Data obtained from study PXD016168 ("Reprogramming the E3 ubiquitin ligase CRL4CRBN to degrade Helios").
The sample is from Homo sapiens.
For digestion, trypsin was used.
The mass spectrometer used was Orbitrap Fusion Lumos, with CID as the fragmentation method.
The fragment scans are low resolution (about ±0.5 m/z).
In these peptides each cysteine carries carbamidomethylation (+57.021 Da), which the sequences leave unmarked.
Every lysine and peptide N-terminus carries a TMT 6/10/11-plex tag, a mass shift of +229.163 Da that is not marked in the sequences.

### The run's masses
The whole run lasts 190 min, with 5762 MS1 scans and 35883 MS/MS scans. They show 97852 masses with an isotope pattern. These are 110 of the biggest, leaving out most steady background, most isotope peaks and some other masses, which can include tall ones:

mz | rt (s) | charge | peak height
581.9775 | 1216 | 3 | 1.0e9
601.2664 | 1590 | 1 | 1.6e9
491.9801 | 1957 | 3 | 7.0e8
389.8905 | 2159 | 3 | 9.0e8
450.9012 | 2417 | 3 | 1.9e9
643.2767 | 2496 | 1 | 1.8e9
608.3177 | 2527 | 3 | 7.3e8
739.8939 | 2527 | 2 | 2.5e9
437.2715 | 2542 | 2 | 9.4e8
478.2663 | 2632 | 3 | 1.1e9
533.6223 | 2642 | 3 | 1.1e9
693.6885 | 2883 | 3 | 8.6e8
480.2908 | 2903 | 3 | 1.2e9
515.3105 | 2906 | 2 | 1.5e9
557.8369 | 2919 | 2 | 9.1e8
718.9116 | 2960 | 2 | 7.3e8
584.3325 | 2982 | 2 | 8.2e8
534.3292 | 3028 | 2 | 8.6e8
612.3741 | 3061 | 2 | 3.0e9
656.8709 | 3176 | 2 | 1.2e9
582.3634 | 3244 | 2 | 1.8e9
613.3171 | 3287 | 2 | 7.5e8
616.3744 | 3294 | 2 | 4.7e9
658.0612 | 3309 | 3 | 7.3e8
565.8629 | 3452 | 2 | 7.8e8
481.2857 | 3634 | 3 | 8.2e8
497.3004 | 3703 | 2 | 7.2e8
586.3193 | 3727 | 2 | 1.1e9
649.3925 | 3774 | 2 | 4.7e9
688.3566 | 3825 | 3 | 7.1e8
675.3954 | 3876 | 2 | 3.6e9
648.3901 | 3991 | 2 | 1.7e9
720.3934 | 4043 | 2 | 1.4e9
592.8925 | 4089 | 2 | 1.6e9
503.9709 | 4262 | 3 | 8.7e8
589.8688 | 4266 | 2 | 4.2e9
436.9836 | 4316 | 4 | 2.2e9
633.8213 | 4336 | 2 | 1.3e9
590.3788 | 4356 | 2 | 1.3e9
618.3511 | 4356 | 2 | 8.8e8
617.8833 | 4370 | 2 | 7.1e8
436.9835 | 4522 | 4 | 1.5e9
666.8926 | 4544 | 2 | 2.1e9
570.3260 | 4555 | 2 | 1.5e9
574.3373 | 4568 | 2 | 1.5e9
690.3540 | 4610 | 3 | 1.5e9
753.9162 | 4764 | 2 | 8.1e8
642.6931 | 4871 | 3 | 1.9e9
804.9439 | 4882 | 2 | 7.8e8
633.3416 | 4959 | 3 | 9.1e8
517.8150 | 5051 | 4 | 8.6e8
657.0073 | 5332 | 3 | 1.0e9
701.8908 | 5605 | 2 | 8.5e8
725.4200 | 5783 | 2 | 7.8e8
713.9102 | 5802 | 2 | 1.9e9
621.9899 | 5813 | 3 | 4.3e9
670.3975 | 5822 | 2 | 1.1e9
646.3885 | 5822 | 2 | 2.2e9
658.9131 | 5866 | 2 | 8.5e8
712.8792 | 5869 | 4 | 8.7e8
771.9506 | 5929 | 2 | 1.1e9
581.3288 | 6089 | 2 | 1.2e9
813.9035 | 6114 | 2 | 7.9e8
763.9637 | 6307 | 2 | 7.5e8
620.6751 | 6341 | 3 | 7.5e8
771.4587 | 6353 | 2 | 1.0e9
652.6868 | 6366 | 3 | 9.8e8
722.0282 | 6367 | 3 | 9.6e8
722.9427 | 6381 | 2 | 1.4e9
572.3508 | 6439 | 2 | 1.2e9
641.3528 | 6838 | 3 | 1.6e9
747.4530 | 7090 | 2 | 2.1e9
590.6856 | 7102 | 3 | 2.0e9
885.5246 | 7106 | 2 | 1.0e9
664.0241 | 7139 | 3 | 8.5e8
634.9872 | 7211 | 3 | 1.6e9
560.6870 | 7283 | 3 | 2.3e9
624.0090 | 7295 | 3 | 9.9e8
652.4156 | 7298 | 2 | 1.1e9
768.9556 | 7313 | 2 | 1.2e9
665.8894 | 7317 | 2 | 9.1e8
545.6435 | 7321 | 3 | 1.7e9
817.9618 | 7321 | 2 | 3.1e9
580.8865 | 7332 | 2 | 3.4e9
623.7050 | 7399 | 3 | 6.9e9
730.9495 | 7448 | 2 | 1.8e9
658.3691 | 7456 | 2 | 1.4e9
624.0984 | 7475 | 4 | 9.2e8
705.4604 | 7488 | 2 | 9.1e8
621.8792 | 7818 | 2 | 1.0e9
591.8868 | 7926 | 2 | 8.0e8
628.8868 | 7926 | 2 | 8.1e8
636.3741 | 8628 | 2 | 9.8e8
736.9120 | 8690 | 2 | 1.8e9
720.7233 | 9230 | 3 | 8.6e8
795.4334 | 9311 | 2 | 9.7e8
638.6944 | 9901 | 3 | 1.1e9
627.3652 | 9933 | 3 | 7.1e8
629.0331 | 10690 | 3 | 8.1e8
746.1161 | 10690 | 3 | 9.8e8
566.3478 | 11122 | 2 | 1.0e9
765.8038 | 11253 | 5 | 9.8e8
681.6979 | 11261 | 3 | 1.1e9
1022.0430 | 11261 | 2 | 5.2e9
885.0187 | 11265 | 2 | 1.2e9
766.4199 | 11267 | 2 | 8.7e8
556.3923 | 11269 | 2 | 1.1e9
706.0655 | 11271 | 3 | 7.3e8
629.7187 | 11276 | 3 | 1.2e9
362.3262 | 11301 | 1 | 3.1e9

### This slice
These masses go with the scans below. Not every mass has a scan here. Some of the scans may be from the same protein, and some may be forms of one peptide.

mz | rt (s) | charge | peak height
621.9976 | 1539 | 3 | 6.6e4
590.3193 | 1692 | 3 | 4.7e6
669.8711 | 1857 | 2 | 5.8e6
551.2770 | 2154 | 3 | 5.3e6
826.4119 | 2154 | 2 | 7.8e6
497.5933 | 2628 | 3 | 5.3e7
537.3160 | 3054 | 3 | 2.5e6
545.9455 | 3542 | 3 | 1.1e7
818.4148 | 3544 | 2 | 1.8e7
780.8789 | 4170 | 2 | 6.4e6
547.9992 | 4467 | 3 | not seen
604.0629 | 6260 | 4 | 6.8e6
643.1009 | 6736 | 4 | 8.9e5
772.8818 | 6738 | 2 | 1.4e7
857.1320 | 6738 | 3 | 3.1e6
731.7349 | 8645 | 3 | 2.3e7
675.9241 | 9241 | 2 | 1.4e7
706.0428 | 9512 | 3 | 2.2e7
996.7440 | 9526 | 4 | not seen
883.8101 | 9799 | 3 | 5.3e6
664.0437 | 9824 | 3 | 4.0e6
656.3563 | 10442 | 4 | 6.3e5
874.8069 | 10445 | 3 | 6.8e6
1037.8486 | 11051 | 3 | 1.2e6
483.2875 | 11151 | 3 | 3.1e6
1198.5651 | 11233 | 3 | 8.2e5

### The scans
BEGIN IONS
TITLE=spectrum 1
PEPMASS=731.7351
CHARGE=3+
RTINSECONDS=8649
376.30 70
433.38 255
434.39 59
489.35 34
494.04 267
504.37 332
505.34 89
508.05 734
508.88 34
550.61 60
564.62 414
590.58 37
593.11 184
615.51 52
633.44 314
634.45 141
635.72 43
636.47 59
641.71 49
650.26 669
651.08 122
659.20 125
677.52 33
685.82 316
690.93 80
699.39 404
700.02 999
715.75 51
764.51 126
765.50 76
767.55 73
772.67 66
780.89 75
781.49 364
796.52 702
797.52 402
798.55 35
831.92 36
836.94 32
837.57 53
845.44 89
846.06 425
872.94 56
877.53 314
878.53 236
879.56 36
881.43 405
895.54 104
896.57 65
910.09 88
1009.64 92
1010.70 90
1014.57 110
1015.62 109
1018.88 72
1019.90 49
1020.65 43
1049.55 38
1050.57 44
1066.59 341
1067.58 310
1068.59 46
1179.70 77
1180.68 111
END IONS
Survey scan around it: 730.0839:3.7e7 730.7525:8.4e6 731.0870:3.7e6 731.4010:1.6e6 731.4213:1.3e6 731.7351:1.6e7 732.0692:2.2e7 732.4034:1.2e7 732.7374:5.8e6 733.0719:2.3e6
Ranked matches:
1) QMFQLHIGNVYEAGK: confident
Source protein: HAUS augmin-like complex subunit 6 (HAUS6, Q7Z4H7)
Assignments: y1 (376.30) | y2 (433.38) | y2 isotope (434.39) | b2 (489.35) | y3 (504.37) | b6^2+ (508.05) | b7^2+ (564.62) | y9^2+ (590.58) | b8^2+ (593.11) | y4-H2O (615.51) | y4 (633.44) | y4 isotope (634.45) | b3 (636.47) | b9^2+ (650.26) | y10^2+ (659.20) | b10^2+ (699.39) | b4 (764.51) | b4 isotope (765.50) | b11^2+ (780.89) | y5 (796.52) | y5 isotope (797.52) | b12^2+ (845.44) | b5 (877.53) | b13^2+ (881.43) | y6 (895.54) | y6 isotope (896.57) | y7 (1009.64) | b6 (1014.57) | y8-NH3 (1049.55) | y8 (1066.59) | y9 (1179.70)

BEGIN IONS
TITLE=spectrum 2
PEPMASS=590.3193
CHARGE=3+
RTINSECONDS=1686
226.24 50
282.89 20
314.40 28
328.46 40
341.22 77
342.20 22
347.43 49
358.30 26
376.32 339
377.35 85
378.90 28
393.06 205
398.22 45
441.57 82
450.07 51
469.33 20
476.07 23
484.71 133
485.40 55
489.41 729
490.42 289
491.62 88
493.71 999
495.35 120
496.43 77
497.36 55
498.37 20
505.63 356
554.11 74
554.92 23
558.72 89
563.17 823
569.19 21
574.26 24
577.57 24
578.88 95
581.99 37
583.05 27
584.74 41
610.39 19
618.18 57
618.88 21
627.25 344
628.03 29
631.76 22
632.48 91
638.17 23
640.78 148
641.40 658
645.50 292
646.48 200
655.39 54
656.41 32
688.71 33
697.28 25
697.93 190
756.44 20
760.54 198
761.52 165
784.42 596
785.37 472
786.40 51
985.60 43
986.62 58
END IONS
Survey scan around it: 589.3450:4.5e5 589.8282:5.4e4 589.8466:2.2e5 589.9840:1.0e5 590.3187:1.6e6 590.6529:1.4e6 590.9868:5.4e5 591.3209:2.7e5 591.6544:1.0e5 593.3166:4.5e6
Ranked matches:
1) QHCEPQDGVIK: confident
Source protein: Bromodomain adjacent to zinc finger domain protein 1A (BAZ1A, Q9NRL2)
Assignments: y1 (376.32) | y1 isotope (377.35) | b4^2+ (393.06) | b5^2+ (441.57) | y2 (489.41) | y2 isotope (490.42) | y7^2+ (493.71) | b2 (495.35) | b6^2+ (505.63) | b7^2+ (563.17) | a3 (627.25) | b9^2+ (640.78) | y4 (645.50) | b3 (655.39) | a4 (756.44) | y5 (760.54) | b4 (784.42) | y7 (985.60)

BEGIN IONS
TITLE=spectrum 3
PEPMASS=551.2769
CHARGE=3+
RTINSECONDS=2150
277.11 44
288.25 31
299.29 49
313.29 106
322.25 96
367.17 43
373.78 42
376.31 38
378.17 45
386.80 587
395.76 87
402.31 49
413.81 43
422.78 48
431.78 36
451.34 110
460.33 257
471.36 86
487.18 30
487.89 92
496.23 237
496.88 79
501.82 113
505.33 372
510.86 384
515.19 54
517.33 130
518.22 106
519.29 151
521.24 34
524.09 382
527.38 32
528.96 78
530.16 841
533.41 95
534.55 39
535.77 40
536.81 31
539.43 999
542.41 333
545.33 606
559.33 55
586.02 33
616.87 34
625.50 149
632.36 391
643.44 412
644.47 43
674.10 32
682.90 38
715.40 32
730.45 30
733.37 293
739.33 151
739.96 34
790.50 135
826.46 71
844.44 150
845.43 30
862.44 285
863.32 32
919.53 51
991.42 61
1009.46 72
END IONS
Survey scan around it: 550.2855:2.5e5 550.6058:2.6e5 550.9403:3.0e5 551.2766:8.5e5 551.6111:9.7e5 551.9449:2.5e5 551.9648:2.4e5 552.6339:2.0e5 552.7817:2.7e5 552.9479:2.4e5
Ranked matches:
1) LQATM[Oxidation]ETDDNIR: confident
Source protein: Lipopolysaccharide-responsive and beige-like anchor protein (LRBA, P50851)
Assignments: y2 (288.25) | b4^2+ (322.25) | y6^2+ (367.17) | b5^2+ (395.76) | y3 (402.31) | y7^2+ (431.78) | b6-H2O^2+ (451.34) | b6^2+ (460.33) | b2 (471.36) | y8-H2O^2+ (496.23) | b7-H2O^2+ (501.82) | y8^2+ (505.33) | b7^2+ (510.86) | y4 (517.33) | b3 (542.41) | parent-H2O^3+ (545.33) | b8-H2O^2+ (559.33) | b9-H2O^2+ (616.87) | y5 (632.36) | b4 (643.44) | b4 isotope (644.47) | b10^2+ (682.90) | y6-H2O (715.40) | b11-H2O^2+ (730.45) | y6 (733.37) | b11^2+ (739.33) | b5 (790.50) | y7-H2O (844.44) | y7 (862.44) | y7 isotope (863.32) | b6 (919.53) | y8-H2O (991.42) | y8 (1009.46)

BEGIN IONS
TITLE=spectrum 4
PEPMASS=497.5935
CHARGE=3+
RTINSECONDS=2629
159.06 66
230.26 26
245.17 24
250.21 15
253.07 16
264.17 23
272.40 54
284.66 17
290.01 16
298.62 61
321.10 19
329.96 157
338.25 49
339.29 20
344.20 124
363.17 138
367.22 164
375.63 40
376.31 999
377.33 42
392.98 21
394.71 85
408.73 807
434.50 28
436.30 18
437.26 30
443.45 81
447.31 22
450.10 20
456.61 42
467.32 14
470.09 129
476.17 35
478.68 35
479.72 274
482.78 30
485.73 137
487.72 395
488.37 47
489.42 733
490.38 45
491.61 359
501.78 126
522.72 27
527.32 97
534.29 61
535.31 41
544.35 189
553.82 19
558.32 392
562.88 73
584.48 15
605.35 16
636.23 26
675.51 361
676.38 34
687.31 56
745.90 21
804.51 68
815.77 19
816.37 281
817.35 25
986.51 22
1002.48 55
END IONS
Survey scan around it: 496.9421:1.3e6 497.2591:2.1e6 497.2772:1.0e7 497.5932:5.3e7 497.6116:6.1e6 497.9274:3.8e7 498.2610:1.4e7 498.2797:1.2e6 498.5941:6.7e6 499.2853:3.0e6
Ranked matches:
1) HCCEWIK: confident
Source protein: HAUS augmin-like complex subunit 6 (HAUS6, Q7Z4H7)
Assignments: immonium W (159.06) | y2^2+ (245.17) | b2^2+ (264.17) | y3^2+ (338.25) | b3^2+ (344.20) | b1 (367.22) | y1 (376.31) | y1 isotope (377.33) | b4^2+ (408.73) | y5^2+ (482.78) | y2 (489.42) | y2 isotope (490.38) | parent-H2O^3+ (491.61) | b5^2+ (501.78) | b2 (527.32) | b6^2+ (558.32) | y6^2+ (562.88) | y3 (675.51) | y3 isotope (676.38) | b3 (687.31) | y4 (804.51) | b4 (816.37) | b4 isotope (817.35) | b5 (1002.48)

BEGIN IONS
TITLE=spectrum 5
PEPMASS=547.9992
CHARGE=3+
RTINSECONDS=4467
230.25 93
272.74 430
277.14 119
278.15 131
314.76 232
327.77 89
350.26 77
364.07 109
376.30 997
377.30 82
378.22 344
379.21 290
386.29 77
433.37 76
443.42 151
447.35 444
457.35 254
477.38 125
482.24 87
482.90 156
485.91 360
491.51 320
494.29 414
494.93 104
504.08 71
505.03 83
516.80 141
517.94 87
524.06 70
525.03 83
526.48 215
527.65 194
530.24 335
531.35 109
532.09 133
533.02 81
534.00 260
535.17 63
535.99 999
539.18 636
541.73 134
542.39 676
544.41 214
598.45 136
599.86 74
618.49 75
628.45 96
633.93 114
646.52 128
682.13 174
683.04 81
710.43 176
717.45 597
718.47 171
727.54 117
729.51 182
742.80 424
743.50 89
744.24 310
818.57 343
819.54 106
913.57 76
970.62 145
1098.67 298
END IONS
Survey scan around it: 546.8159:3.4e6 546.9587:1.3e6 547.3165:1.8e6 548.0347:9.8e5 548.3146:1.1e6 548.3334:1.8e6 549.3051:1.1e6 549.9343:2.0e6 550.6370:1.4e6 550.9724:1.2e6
Ranked matches:
1) RLEVWGQPAK: confident
Source protein: RING finger protein 37 (UBOX5, O94941)
Assignments: y3^2+ (272.74) | b3^2+ (314.76) | y1 (376.30) | y1 isotope (377.30) | b1 (386.29) | y2 (447.35) | b5^2+ (457.35) | b6^2+ (485.91) | parent-H2O^3+ (542.39) | y3 (544.41) | b8^2+ (598.45) | b3 (628.45) | b9^2+ (633.93) | b4-NH3 (710.43) | b4 (727.54) | y5 (729.51) | b5 (913.57) | b6 (970.62) | b7 (1098.67)

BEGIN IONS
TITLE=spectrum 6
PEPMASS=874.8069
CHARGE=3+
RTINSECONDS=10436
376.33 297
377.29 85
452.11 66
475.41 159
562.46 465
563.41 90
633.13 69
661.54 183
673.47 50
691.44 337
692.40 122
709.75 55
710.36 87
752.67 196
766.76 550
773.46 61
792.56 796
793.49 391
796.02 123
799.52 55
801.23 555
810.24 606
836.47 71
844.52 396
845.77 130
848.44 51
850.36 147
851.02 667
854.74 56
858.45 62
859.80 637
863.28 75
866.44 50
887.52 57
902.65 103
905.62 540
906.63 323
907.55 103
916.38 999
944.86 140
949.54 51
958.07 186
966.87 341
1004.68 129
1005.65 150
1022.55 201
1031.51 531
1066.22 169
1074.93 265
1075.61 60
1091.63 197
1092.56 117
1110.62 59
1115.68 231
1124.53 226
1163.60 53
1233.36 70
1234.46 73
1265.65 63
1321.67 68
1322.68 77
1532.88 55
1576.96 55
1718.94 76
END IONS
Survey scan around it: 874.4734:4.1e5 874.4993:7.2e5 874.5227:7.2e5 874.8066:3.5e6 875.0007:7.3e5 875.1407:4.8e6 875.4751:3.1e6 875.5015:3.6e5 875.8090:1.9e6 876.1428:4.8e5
Ranked matches:
1) REEEEFNTGPLSVLTQ[Deamidated]SVK: confident
Source protein: Small nuclear ribonucleoprotein Sm D2 (SNRPD2, P62316)
Assignments: y1 (376.33) | y1 isotope (377.29) | y2 (475.41) | y3 (562.46) | y3 isotope (563.41) | b8^2+ (633.13) | b9^2+ (661.54) | y4-H2O (673.47) | y4 (691.44) | y4 isotope (692.40) | b10^2+ (709.75) | b11^2+ (766.76) | b4 (773.46) | y5 (792.56) | y5 isotope (793.49) | b12-H2O^2+ (801.23) | b12^2+ (810.24) | b13^2+ (859.80) | y6-H2O (887.52) | y6 (905.62) | y6 isotope (906.63) | b14^2+ (916.38) | b15^2+ (966.87) | y7 (1004.68) | b6-H2O or b16^2+ (1031.51) | b17^2+ (1074.93) | y8 (1091.63) | y8 isotope (1092.56) | b18^2+ (1124.53) | b7 (1163.60) | b9 (1321.67)

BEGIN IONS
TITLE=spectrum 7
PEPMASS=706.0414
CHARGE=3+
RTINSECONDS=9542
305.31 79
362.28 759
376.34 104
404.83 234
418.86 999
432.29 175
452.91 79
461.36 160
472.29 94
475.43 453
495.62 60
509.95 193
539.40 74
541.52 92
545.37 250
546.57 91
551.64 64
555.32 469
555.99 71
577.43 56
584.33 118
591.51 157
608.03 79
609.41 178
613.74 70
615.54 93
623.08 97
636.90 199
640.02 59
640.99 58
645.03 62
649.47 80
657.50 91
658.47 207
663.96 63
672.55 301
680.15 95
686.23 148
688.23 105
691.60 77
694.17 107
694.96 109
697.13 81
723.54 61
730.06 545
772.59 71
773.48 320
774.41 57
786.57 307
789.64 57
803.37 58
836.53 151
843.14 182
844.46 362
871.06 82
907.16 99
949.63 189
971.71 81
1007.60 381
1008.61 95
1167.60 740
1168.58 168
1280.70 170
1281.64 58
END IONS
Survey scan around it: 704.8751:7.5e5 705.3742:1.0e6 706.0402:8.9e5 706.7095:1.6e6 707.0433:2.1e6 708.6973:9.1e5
Ranked matches:
1) IEHNLICYADLIQER: confident
Source protein: Rotatin (RTTN, Q86VV8)
Assignments: b3^2+ (305.31) | b4^2+ (362.28) | b5^2+ (418.86) | y3 (432.29) | b2 (472.29) | b6^2+ (475.43) | y4 (545.37) | y4 isotope (546.57) | b7^2+ (555.32) | y9^2+ (584.33) | b3 (609.41) | b8^2+ (636.90) | y5 (658.47) | b9^2+ (672.55) | b4 (723.54) | b10^2+ (730.06) | y6 (773.48) | y6 isotope (774.41) | b11^2+ (786.57) | b5 (836.53) | b12^2+ (843.14) | y7 (844.46) | b13^2+ (907.16) | b6 (949.63) | b14^2+ (971.71) | y8 (1007.60) | y8 isotope (1008.61) | y9 (1167.60) | y9 isotope (1168.58) | y10 (1280.70) | y10 isotope (1281.64)

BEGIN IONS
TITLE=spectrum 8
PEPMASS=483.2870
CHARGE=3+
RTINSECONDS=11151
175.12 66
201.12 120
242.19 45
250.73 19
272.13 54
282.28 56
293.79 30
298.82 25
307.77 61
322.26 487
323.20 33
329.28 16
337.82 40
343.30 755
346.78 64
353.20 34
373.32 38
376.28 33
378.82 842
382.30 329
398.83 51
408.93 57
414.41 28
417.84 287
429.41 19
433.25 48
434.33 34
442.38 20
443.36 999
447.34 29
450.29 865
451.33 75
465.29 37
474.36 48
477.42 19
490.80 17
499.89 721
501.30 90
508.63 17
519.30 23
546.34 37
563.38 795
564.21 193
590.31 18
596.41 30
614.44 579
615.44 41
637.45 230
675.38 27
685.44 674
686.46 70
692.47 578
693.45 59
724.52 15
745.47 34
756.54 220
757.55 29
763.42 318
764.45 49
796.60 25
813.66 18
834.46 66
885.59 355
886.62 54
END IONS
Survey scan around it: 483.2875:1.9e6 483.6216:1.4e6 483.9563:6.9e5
Ranked matches:
1) LASIAAELQFR: confident
Source protein: Mitogen-activated protein kinase kinase kinase 4 (MAP3K4, Q9Y6R4)
Assignments: y1 (175.12) | y2 (322.26) | b1 or b5^2+ (343.30) | y5^2+ (346.78) | b6^2+ (378.82) | y6^2+ (382.30) | b2 (414.41) | y7^2+ (417.84) | y3-NH3 (433.25) | b7^2+ (443.36) | y3 (450.29) | y3 isotope (451.33) | y8^2+ (474.36) | b8^2+ (499.89) | b3 (501.30) | y4-NH3 (546.34) | y4 (563.38) | y4 isotope (564.21) | b4-H2O (596.41) | b4 (614.44) | b4 isotope (615.44) | b10^2+ (637.45) | y5-NH3 (675.38) | b5 (685.44) | b5 isotope (686.46) | y5 (692.47) | y5 isotope (693.45) | y6-H2O (745.47) | b6 (756.54) | b6 isotope (757.55) | y6 (763.42) | y6 isotope (764.45) | y7 (834.46) | b7 (885.59) | b7 isotope (886.62)

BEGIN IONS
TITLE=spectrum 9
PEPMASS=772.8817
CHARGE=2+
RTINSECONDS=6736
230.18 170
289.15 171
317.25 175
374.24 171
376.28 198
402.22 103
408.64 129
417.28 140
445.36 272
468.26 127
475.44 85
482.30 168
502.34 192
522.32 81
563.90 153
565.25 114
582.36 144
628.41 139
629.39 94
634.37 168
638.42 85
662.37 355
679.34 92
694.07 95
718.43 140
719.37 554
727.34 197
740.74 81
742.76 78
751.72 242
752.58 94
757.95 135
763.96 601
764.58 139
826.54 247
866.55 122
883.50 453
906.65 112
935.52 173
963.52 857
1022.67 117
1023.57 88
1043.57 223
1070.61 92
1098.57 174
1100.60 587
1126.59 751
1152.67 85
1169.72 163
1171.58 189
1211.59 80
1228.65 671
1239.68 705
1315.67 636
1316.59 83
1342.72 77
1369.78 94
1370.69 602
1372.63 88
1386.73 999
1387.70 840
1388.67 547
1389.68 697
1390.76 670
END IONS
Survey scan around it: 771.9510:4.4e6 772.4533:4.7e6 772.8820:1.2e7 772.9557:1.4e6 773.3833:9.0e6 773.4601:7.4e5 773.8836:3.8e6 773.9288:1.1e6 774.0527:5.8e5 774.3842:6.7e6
Ranked matches:
1) SGAGCGPFYLMR: confident
Source protein: Mediator of RNA polymerase II transcription subunit 19 (MED19, A0JLT2)
Assignments: y2-NH3 or a1 (289.15) | b1 (317.25) | b2 (374.24) | y3-NH3 (402.22) | a3 (417.28) | b3 (445.36) | b4 (502.34) | y8^2+ (522.32) | y4-NH3 (565.25) | y4 (582.36) | a5 (634.37) | b5 (662.37) | b6 (719.37) | parent-H2O^2+ (763.96) | y6 (826.54) | y7 (883.50) | a8 (935.52) | b8 (963.52) | y8 (1043.57) | a9 (1098.57) | y9 (1100.60) | b9 (1126.59) | y10 (1171.58) | y11 (1228.65) | b10 (1239.68) | a11 (1342.72) | b11 (1370.69)

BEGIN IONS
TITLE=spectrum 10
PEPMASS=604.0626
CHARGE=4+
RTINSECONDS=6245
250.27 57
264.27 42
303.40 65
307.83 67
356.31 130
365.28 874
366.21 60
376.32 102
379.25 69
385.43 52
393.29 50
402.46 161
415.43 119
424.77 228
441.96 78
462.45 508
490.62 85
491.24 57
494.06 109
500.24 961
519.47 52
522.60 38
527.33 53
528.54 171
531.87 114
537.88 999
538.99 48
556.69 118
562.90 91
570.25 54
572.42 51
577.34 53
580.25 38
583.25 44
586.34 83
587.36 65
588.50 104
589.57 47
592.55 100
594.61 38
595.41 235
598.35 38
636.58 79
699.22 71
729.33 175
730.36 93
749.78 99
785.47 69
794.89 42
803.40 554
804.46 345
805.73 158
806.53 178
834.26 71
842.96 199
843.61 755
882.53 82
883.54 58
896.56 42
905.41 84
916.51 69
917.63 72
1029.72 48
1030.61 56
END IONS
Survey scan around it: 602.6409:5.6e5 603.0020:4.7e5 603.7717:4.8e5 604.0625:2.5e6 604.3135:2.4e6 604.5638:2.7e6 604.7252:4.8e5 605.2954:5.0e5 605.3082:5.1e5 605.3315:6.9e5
Ranked matches:
1) CHSDPPNPHLIIPTPEGFR: confident
Source protein: a variant or close relative of Mitogen-activated protein kinase kinase kinase 4 (MAP3K4, Q9Y6R4)
Assignments: b2^2+ (264.27) | b3^2+ (307.83) | b4^2+ (365.28) | y3 (379.25) | y7^2+ (402.46) | b9^3+ (424.77) | b6^2+ or b10^3+ (462.45) | y4-NH3 (491.24) | b11^3+ (500.24) | b2 (527.33) | b12^3+ (537.88) | a3 (586.34) | b4 (729.33) | b4 isotope (730.36) | b11^2+ (749.78) | y7 (803.40) | y7 isotope (804.46) | b12^2+ (805.73) | y15^2+ (842.96) | b6-H2O or b14^2+ (905.41) | y8 (916.51) | y9 (1029.72)

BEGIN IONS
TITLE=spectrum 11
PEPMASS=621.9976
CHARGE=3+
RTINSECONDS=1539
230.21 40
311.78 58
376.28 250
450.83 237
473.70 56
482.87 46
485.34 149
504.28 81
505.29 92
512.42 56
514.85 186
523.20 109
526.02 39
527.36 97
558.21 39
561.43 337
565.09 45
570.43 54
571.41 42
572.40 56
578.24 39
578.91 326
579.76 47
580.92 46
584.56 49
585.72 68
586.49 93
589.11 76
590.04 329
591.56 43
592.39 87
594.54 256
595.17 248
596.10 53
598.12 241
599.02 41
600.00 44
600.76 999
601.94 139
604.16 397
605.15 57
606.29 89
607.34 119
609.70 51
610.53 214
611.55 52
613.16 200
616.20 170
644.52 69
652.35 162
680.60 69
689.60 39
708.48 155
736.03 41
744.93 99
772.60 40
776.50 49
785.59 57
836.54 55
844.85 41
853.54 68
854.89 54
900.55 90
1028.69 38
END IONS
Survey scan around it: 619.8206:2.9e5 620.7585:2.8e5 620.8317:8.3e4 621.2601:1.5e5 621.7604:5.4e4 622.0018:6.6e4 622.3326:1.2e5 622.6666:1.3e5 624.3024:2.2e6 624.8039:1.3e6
Ranked matches:
1) AIAHYDQQM[Oxidation]GQK: confident
Source protein: Guanylate-binding protein 3 (GBP3, Q9H0R5) (or a close relative)
Assignments: b4^2+ (311.78) | y1 (376.28) | b6^2+ (450.83) | y6^2+ (482.87) | b3 (485.34) | y2 (504.28) | b7^2+ (514.85) | y3 (561.43) | b8^2+ (578.91) | parent-H2O^3+ (616.20) | b9^2+ (652.35) | y4 (708.48) | b11^2+ (744.93) | b5 (785.59) | y5 (836.54) | b6 (900.55) | b7 (1028.69)

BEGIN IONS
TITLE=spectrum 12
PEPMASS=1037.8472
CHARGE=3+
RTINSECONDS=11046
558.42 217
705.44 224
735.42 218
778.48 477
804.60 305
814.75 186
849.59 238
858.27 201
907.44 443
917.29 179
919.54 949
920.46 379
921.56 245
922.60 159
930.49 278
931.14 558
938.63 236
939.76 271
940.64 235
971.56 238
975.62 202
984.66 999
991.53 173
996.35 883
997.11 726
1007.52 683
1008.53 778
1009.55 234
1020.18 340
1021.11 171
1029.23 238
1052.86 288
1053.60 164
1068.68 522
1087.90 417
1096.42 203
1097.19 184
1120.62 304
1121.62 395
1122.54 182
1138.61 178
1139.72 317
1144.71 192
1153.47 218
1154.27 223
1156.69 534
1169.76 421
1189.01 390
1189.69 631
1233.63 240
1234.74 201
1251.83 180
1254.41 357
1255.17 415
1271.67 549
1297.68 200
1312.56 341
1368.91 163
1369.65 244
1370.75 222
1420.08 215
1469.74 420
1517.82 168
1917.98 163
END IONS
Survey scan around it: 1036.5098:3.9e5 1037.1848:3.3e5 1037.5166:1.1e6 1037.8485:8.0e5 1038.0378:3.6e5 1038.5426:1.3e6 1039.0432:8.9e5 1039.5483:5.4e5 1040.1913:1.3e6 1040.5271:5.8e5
Ranked matches: unassigned

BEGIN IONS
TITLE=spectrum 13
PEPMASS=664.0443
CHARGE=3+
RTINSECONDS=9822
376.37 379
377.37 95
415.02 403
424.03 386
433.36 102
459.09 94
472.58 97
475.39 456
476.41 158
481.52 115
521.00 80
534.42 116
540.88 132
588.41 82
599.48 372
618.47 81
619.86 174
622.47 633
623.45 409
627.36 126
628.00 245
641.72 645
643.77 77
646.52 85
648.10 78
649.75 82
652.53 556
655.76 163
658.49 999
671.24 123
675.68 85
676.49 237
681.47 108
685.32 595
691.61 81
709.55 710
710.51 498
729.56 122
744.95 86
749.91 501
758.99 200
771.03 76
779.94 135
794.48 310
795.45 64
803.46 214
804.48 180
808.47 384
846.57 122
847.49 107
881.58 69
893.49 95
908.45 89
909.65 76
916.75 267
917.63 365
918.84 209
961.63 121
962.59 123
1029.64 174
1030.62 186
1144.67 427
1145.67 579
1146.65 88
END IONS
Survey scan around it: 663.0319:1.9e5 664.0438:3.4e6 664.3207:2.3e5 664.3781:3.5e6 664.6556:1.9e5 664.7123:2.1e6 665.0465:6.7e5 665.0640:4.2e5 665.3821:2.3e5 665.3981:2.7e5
Ranked matches:
1) WTASQLLDHSFVK: confident
Source protein: Mitogen-activated protein kinase kinase kinase 4 (MAP3K4, Q9Y6R4)
Assignments: y1 (376.37) | y1 isotope (377.37) | y5^2+ (424.03) | b6^2+ (459.09) | y2 (475.39) | y2 isotope (476.41) | y6^2+ (481.52) | b3 (588.41) | y3 (622.47) | b9^2+ (641.72) | b10^2+ (685.32) | y4 (709.55) | b5 (803.46) | y5 (846.57) | y6 (961.63) | b7 (1029.64) | b8 (1144.67)

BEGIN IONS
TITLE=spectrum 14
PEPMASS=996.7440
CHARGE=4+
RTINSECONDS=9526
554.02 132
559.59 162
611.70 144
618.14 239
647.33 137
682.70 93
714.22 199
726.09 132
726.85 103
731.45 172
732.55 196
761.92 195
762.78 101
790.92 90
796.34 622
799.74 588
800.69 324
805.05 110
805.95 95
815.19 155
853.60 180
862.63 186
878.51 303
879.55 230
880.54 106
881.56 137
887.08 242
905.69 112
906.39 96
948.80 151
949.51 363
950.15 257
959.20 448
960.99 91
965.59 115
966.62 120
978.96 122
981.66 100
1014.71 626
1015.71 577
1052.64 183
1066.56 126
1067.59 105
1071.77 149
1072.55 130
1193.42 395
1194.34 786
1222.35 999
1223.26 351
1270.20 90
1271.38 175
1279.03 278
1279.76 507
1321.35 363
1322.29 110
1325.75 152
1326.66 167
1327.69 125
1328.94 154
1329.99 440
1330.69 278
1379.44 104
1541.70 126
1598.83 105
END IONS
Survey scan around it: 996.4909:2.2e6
Ranked matches: unidentified

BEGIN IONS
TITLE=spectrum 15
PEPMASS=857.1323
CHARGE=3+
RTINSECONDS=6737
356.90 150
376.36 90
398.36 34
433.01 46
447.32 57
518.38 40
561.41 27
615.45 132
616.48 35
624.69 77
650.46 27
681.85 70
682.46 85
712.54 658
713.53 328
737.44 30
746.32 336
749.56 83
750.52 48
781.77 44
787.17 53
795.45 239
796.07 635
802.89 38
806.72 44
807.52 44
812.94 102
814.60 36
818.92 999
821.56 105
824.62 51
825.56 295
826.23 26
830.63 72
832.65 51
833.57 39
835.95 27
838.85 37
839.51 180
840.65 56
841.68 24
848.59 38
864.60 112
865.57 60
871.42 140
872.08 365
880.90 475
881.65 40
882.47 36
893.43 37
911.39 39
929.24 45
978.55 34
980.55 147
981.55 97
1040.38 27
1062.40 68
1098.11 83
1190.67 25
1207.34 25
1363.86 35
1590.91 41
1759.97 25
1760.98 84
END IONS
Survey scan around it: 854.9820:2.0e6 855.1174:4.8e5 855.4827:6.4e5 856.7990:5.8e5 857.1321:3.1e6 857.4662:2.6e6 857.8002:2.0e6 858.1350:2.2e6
Ranked matches:
1) LGLHVTPSNVDQVST[Phospho]PPAAK: confident
Source protein: Bromodomain adjacent to zinc finger domain protein 1A (BAZ1A, Q9NRL2)
Assignments: y5^2+ (356.90) | y1 (376.36) | y6-H3PO4^2+ (398.36) | y3 (518.38) | y4 (615.45) | y4 isotope (616.48) | b10^2+ (624.69) | b4 (650.46) | b11^2+ (681.85) | y5 (712.54) | y5 isotope (713.53) | b12^2+ (746.32) | b5 (749.56) | b5 isotope (750.52) | b13^2+ or y6-H3PO4 (795.45) | b6-H2O (832.65) | b15-H3PO4^2+ (880.90) | y6 (893.43) | b16-H3PO4^2+ (929.24) | y7 (980.55) | y7 isotope (981.55) | b18^2+ (1062.40) | y9-NH3 (1190.67) | b15-H3PO4 (1759.97)

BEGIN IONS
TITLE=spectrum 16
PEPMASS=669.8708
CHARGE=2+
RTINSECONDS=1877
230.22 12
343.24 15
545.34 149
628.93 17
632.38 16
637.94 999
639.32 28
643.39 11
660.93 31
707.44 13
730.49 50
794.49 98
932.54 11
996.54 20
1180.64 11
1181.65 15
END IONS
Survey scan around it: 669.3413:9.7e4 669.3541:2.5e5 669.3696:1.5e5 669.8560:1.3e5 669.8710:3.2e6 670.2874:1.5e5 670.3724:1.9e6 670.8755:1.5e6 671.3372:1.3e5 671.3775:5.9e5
Ranked matches:
1) LSDSPSM[Oxidation]K: probable
Source protein: Polymerase delta-interacting protein 3 (POLDIP3, Q9BY77)
Assignments: b1 (343.24) | b3 (545.34) | b4 (632.38) | parent-H2O^2+ (660.93) | y4 (707.44) | y5 (794.49) | y7 (996.54)

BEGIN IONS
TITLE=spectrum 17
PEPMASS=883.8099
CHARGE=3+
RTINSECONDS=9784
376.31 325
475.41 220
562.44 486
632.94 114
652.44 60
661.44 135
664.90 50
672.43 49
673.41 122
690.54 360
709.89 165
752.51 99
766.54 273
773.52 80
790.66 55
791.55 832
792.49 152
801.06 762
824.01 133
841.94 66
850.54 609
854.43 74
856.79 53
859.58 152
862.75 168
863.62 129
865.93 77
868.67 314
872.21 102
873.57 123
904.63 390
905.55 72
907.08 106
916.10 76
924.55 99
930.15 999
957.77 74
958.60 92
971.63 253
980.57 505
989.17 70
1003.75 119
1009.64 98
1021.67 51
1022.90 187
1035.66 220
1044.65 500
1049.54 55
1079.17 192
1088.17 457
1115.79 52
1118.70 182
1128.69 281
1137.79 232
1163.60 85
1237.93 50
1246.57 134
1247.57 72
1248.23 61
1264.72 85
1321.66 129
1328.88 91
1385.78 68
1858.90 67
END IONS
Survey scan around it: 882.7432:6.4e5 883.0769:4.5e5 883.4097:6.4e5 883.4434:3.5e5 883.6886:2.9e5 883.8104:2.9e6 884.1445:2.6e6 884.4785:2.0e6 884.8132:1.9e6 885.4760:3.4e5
Compared with scan 6, the neutral mass is about 27.01 Da heavier. Shared peaks include that scan's b8^2+, b9, b9^2+, b10^2+, b11^2+, y1, y2 and y3. Moved by the same mass, divided by the ion's charge: that scan's b12^2+ to 824.01, b13^2+ to 873.57, b14^2+ to 930.15, b15^2+ to 980.57, b17^2+ to 1088.17.
Ranked matches:
1) REEEEFNTGPLS[Formyl]VLTQSVK: probable
Source protein: Small nuclear ribonucleoprotein Sm D2 (SNRPD2, P62316)
Assignments: y1 (376.31) | y2 (475.41) | y3 (562.44) | b8^2+ (632.94) | b9-H2O^2+ (652.44) | b9^2+ (661.44) | y10^2+ (664.90) | y4-H2O (672.43) | y4-NH3 (673.41) | y4 (690.54) | b10^2+ (709.89) | b11^2+ (766.54) | y5 (791.55) | y5 isotope (792.49) | y13^2+ (801.06) | b12^2+ (824.01) | b13^2+ (873.57) | y6 (904.63) | y6 isotope (905.55) | b14^2+ (930.15) | b15-H2O^2+ (971.63) | b15^2+ (980.57) | y7 or y16^2+ (1003.75) | a6 (1021.67) | b16-H2O^2+ (1035.66) | b16^2+ (1044.65) | b6 (1049.54) | b17-H2O^2+ (1079.17) | b17^2+ (1088.17) | y8 (1118.70) | b18-H2O^2+ (1128.69) | b18^2+ (1137.79) | b7 (1163.60) | b8-H2O (1246.57) | b8 (1264.72) | b9 (1321.66) | y10 (1328.88) | y11 (1385.78) | b14 (1858.90)

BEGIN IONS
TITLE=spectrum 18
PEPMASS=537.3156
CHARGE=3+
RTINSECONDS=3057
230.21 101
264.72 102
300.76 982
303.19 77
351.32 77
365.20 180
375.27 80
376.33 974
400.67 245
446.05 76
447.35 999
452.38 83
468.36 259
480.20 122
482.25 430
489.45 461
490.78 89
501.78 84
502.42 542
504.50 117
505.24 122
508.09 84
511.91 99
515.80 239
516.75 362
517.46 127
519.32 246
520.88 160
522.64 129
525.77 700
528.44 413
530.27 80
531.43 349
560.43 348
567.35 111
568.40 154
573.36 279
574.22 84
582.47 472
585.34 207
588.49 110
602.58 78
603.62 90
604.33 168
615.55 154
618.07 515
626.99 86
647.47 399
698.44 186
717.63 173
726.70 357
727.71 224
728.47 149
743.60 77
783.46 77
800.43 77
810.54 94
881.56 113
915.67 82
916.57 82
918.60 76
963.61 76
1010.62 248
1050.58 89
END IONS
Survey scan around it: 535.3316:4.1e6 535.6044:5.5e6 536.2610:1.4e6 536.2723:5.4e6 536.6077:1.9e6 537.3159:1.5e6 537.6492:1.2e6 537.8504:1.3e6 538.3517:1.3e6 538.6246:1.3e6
Ranked matches:
1) RVDEAYSLAK: confident
Source protein: Rotatin (RTTN, Q86VV8)
Assignments: b3^2+ (300.76) | b4^2+ (365.20) | y1 (376.33) | b5^2+ (400.67) | y2 (447.35) | b2-NH3 (468.36) | b6^2+ (482.25) | b7^2+ (525.77) | parent-H2O^3+ (531.43) | y3 (560.43) | b8-H2O^2+ (573.36) | b8^2+ (582.47) | b9^2+ (618.07) | y4 (647.47) | b5-NH3 (783.46) | b5 (800.43) | y5 (810.54) | y6 (881.56) | b6 (963.61) | y7 (1010.62) | b7 (1050.58)

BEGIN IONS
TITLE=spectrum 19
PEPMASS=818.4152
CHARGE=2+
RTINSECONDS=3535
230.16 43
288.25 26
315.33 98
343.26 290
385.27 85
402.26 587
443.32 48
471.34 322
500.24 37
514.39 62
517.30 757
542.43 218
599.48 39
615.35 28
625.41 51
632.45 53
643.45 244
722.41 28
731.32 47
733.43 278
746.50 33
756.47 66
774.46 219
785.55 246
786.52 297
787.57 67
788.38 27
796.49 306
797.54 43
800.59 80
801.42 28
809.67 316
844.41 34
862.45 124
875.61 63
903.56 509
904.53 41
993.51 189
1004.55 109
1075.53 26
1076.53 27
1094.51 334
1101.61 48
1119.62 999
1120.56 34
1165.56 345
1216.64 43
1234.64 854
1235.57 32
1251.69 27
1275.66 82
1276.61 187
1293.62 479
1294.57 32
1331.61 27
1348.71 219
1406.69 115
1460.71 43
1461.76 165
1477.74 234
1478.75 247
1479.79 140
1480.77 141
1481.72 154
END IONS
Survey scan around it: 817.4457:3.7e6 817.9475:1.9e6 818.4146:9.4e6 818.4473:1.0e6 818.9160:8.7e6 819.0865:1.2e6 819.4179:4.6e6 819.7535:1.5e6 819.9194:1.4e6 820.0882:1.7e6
Compared with scan 3, the neutral mass is about 15.99 Da lighter. Recurring here: that scan's b3, b4, y2, y3, y4, y5, y6 and y7. Moved by the same mass: scan 3's b5 to 774.46, b6 to 903.56, y8 to 993.51.
Ranked matches:
1) LQATMETDDNIR: confident
Source protein: Lipopolysaccharide-responsive and beige-like anchor protein (LRBA, P50851)
Assignments: y2 (288.25) | a1 (315.33) | b1 (343.26) | y3-NH3 (385.27) | y3 (402.26) | a2 (443.32) | b2 (471.34) | y4-NH3 (500.24) | a3 (514.39) | y4 (517.30) | b3 (542.43) | b4-H2O (625.41) | y5 (632.45) | b4 (643.45) | y6 (733.43) | a5 (746.50) | b5-H2O (756.47) | b5 (774.46) | parent-H2O^2+ (809.67) | y7-H2O (844.41) | y7 (862.45) | a6 (875.61) | b6 (903.56) | b6 isotope (904.53) | y8 (993.51) | b7 (1004.55) | y9-H2O (1076.53) | y9 (1094.51) | b8-H2O (1101.61) | b8 (1119.62) | b8 isotope (1120.56) | y10 (1165.56) | b9-H2O (1216.64) | b9 (1234.64) | b9 isotope (1235.57) | y11-H2O (1275.66) | y11-NH3 (1276.61) | y11 (1293.62) | y11 isotope (1294.57) | b10-NH3 (1331.61) | b10 (1348.71) | b11 (1461.76)

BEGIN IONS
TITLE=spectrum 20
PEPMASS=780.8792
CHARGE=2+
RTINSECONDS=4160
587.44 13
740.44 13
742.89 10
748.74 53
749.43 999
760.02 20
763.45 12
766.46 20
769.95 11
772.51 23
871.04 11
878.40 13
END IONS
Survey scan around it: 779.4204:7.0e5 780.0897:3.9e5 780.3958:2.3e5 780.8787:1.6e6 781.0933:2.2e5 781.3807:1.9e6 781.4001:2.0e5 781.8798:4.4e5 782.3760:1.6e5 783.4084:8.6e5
Ranked matches:
1) SGAGCGPFYLM[Oxidation]R: possible
Source protein: Mediator of RNA polymerase II transcription subunit 19 (MED19, A0JLT2), if the peptide is right
Assignments: no assignments

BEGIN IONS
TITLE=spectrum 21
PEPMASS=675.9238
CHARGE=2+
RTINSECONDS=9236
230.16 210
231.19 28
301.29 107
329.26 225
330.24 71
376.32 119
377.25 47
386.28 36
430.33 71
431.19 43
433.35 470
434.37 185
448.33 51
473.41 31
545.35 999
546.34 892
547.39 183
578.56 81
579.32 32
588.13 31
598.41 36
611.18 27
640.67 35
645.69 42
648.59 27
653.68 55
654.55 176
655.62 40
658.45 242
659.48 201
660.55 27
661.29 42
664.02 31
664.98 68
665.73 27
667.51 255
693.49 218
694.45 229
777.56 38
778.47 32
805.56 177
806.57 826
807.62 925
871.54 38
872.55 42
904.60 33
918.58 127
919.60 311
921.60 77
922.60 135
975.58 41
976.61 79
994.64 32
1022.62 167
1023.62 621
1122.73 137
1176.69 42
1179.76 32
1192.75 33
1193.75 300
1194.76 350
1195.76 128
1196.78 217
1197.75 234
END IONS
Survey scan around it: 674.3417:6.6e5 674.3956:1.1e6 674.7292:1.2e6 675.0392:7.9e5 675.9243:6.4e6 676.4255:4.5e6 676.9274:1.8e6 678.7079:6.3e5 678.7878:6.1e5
Ranked matches:
1) VTDLFIGK: confident
Source protein: Rotatin (RTTN, Q86VV8)
Assignments: a1 (301.29) | b1 (329.26) | y1 (376.32) | b2 (430.33) | y2 (433.35) | y2 isotope (434.37) | b3 (545.35) | b4 (658.45) | y4 (693.49) | a5 (777.56) | b5 (805.56) | y5 (806.57) | y6-NH3 (904.60) | b6 (918.58) | y6 (921.60) | b7 (975.58) | y7 (1022.62)

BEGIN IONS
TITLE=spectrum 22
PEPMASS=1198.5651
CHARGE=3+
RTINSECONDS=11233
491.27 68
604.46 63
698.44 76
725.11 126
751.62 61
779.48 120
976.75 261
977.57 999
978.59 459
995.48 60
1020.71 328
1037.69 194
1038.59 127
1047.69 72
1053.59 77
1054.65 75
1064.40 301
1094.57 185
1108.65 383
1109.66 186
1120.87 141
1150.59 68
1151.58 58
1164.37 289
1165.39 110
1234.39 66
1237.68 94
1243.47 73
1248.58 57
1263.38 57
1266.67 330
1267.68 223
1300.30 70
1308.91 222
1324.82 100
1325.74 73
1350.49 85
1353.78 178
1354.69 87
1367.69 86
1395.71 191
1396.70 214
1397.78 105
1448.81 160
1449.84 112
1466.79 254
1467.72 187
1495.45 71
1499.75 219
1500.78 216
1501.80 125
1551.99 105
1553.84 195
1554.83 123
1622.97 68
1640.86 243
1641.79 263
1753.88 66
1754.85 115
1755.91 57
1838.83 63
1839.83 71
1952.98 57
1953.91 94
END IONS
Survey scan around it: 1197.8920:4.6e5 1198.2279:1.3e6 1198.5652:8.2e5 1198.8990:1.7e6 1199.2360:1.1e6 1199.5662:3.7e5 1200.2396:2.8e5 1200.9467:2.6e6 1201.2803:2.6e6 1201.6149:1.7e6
Ranked matches:
1) DSM[Oxidation]TVSEVTASISSPSEEDASEMPEFLDK isolated at M+1: confident
Source protein: Lipopolysaccharide-responsive and beige-like anchor protein (LRBA, P50851)
Assignments: y2 (491.27) | y3 (604.46) | y10^2+ (698.44) | y4 (751.62) | b5 (779.48) | y6 (977.57) | y6 isotope (978.59) | b7 (995.48) | y16^2+ (1020.71) | y17^2+ (1064.40) | b8 (1094.57) | y7 (1108.65) | y7 isotope (1109.66) | y18^2+ (1120.87) | y19^2+ (1164.37) | y8 (1237.68) | b10-H2O (1248.58) | b10 (1266.67) | b10 isotope (1267.68) | b23^2+ (1308.91) | y9 (1324.82) | b11 (1353.78) | b11 isotope (1354.69) | y10 (1395.71) | b12-H2O (1448.81) | b12-H2O isotope (1449.84) | b12 (1466.79) | b12 isotope (1467.72) | b26^2+ (1495.45) | b27^2+ (1551.99) | b13 (1553.84) | b13 isotope (1554.83) | b14 (1640.86) | b14 isotope (1641.79) | y14-NH3 (1838.83) | y14-NH3 isotope (1839.83) | y15 (1952.98) | b17 (1953.91)

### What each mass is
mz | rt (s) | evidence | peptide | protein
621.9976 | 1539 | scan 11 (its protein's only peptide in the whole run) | AIAHYDQQM[Oxidation]GQK | GBP3 (or a close relative) (rests on one peptide)
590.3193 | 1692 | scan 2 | QHCEPQDGVIK | BAZ1A
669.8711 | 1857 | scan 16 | LSDSPSM[Oxidation]K | POLDIP3
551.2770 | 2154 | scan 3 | LQATM[Oxidation]ETDDNIR | LRBA
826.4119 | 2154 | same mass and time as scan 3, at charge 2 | LQATM[Oxidation]ETDDNIR | LRBA
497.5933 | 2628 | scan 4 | HCCEWIK | HAUS6
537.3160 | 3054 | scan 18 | RVDEAYSLAK | RTTN
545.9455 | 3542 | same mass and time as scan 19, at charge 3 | LQATMETDDNIR | LRBA
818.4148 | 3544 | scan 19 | LQATMETDDNIR | LRBA
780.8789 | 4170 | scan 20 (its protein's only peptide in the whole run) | SGAGCGPFYLM[Oxidation]R (uncertain) | MED19, if the peptide is right (rests on one peptide)
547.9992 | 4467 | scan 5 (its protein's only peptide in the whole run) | RLEVWGQPAK | UBOX5 (rests on one peptide)
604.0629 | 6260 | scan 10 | CHSDPPNPHLIIPTPEGFR | a variant or close relative of MAP3K4
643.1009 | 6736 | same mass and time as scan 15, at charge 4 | LGLHVTPSNVDQVST[Phospho]PPAAK | BAZ1A
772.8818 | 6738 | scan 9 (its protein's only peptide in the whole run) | SGAGCGPFYLMR | MED19 (rests on one peptide)
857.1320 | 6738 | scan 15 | LGLHVTPSNVDQVST[Phospho]PPAAK | BAZ1A
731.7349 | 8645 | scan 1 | QMFQLHIGNVYEAGK | HAUS6
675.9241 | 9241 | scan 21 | VTDLFIGK | RTTN
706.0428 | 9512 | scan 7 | IEHNLICYADLIQER | RTTN
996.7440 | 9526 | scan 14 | unlabelled | -
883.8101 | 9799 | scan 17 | REEEEFNTGPLS[Formyl]VLTQSVK | SNRPD2
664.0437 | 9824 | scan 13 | WTASQLLDHSFVK | MAP3K4
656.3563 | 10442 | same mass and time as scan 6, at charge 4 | REEEEFNTGPLSVLTQ[Deamidated]SVK | SNRPD2
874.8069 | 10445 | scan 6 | REEEEFNTGPLSVLTQ[Deamidated]SVK | SNRPD2
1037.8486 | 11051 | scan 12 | unlabelled | -
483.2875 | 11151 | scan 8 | LASIAAELQFR | MAP3K4
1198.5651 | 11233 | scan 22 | DSM[Oxidation]TVSEVTASISSPSEEDASEMPEFLDK isolated at M+1 | LRBA

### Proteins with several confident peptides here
- Scans 1 and 4: 2 peptides of HAUS augmin-like complex subunit 6 (HAUS6, Q7Z4H7). These scans cover residues 92-98 and 287-301 of its 955 residues.
- Scans 2 and 15: 2 peptides of Bromodomain adjacent to zinc finger domain protein 1A (BAZ1A, Q9NRL2). These scans cover residues 230-240 and 1533-1552 of its 1556 residues.
- Scans 3, 19 and 22: 2 peptides of Lipopolysaccharide-responsive and beige-like anchor protein (LRBA, P50851). These scans cover residues 1071-1099 and 2772-2783 of its 2863 residues.
- Scans 7, 18 and 21: 3 peptides of Rotatin (RTTN, Q86VV8). These scans cover residues 29-43, 804-811 and 2188-2197 of its 2226 residues.
- Scans 8, 10 and 13: 3 peptides of Mitogen-activated protein kinase kinase kinase 4 (MAP3K4, Q9Y6R4) or of its close relatives.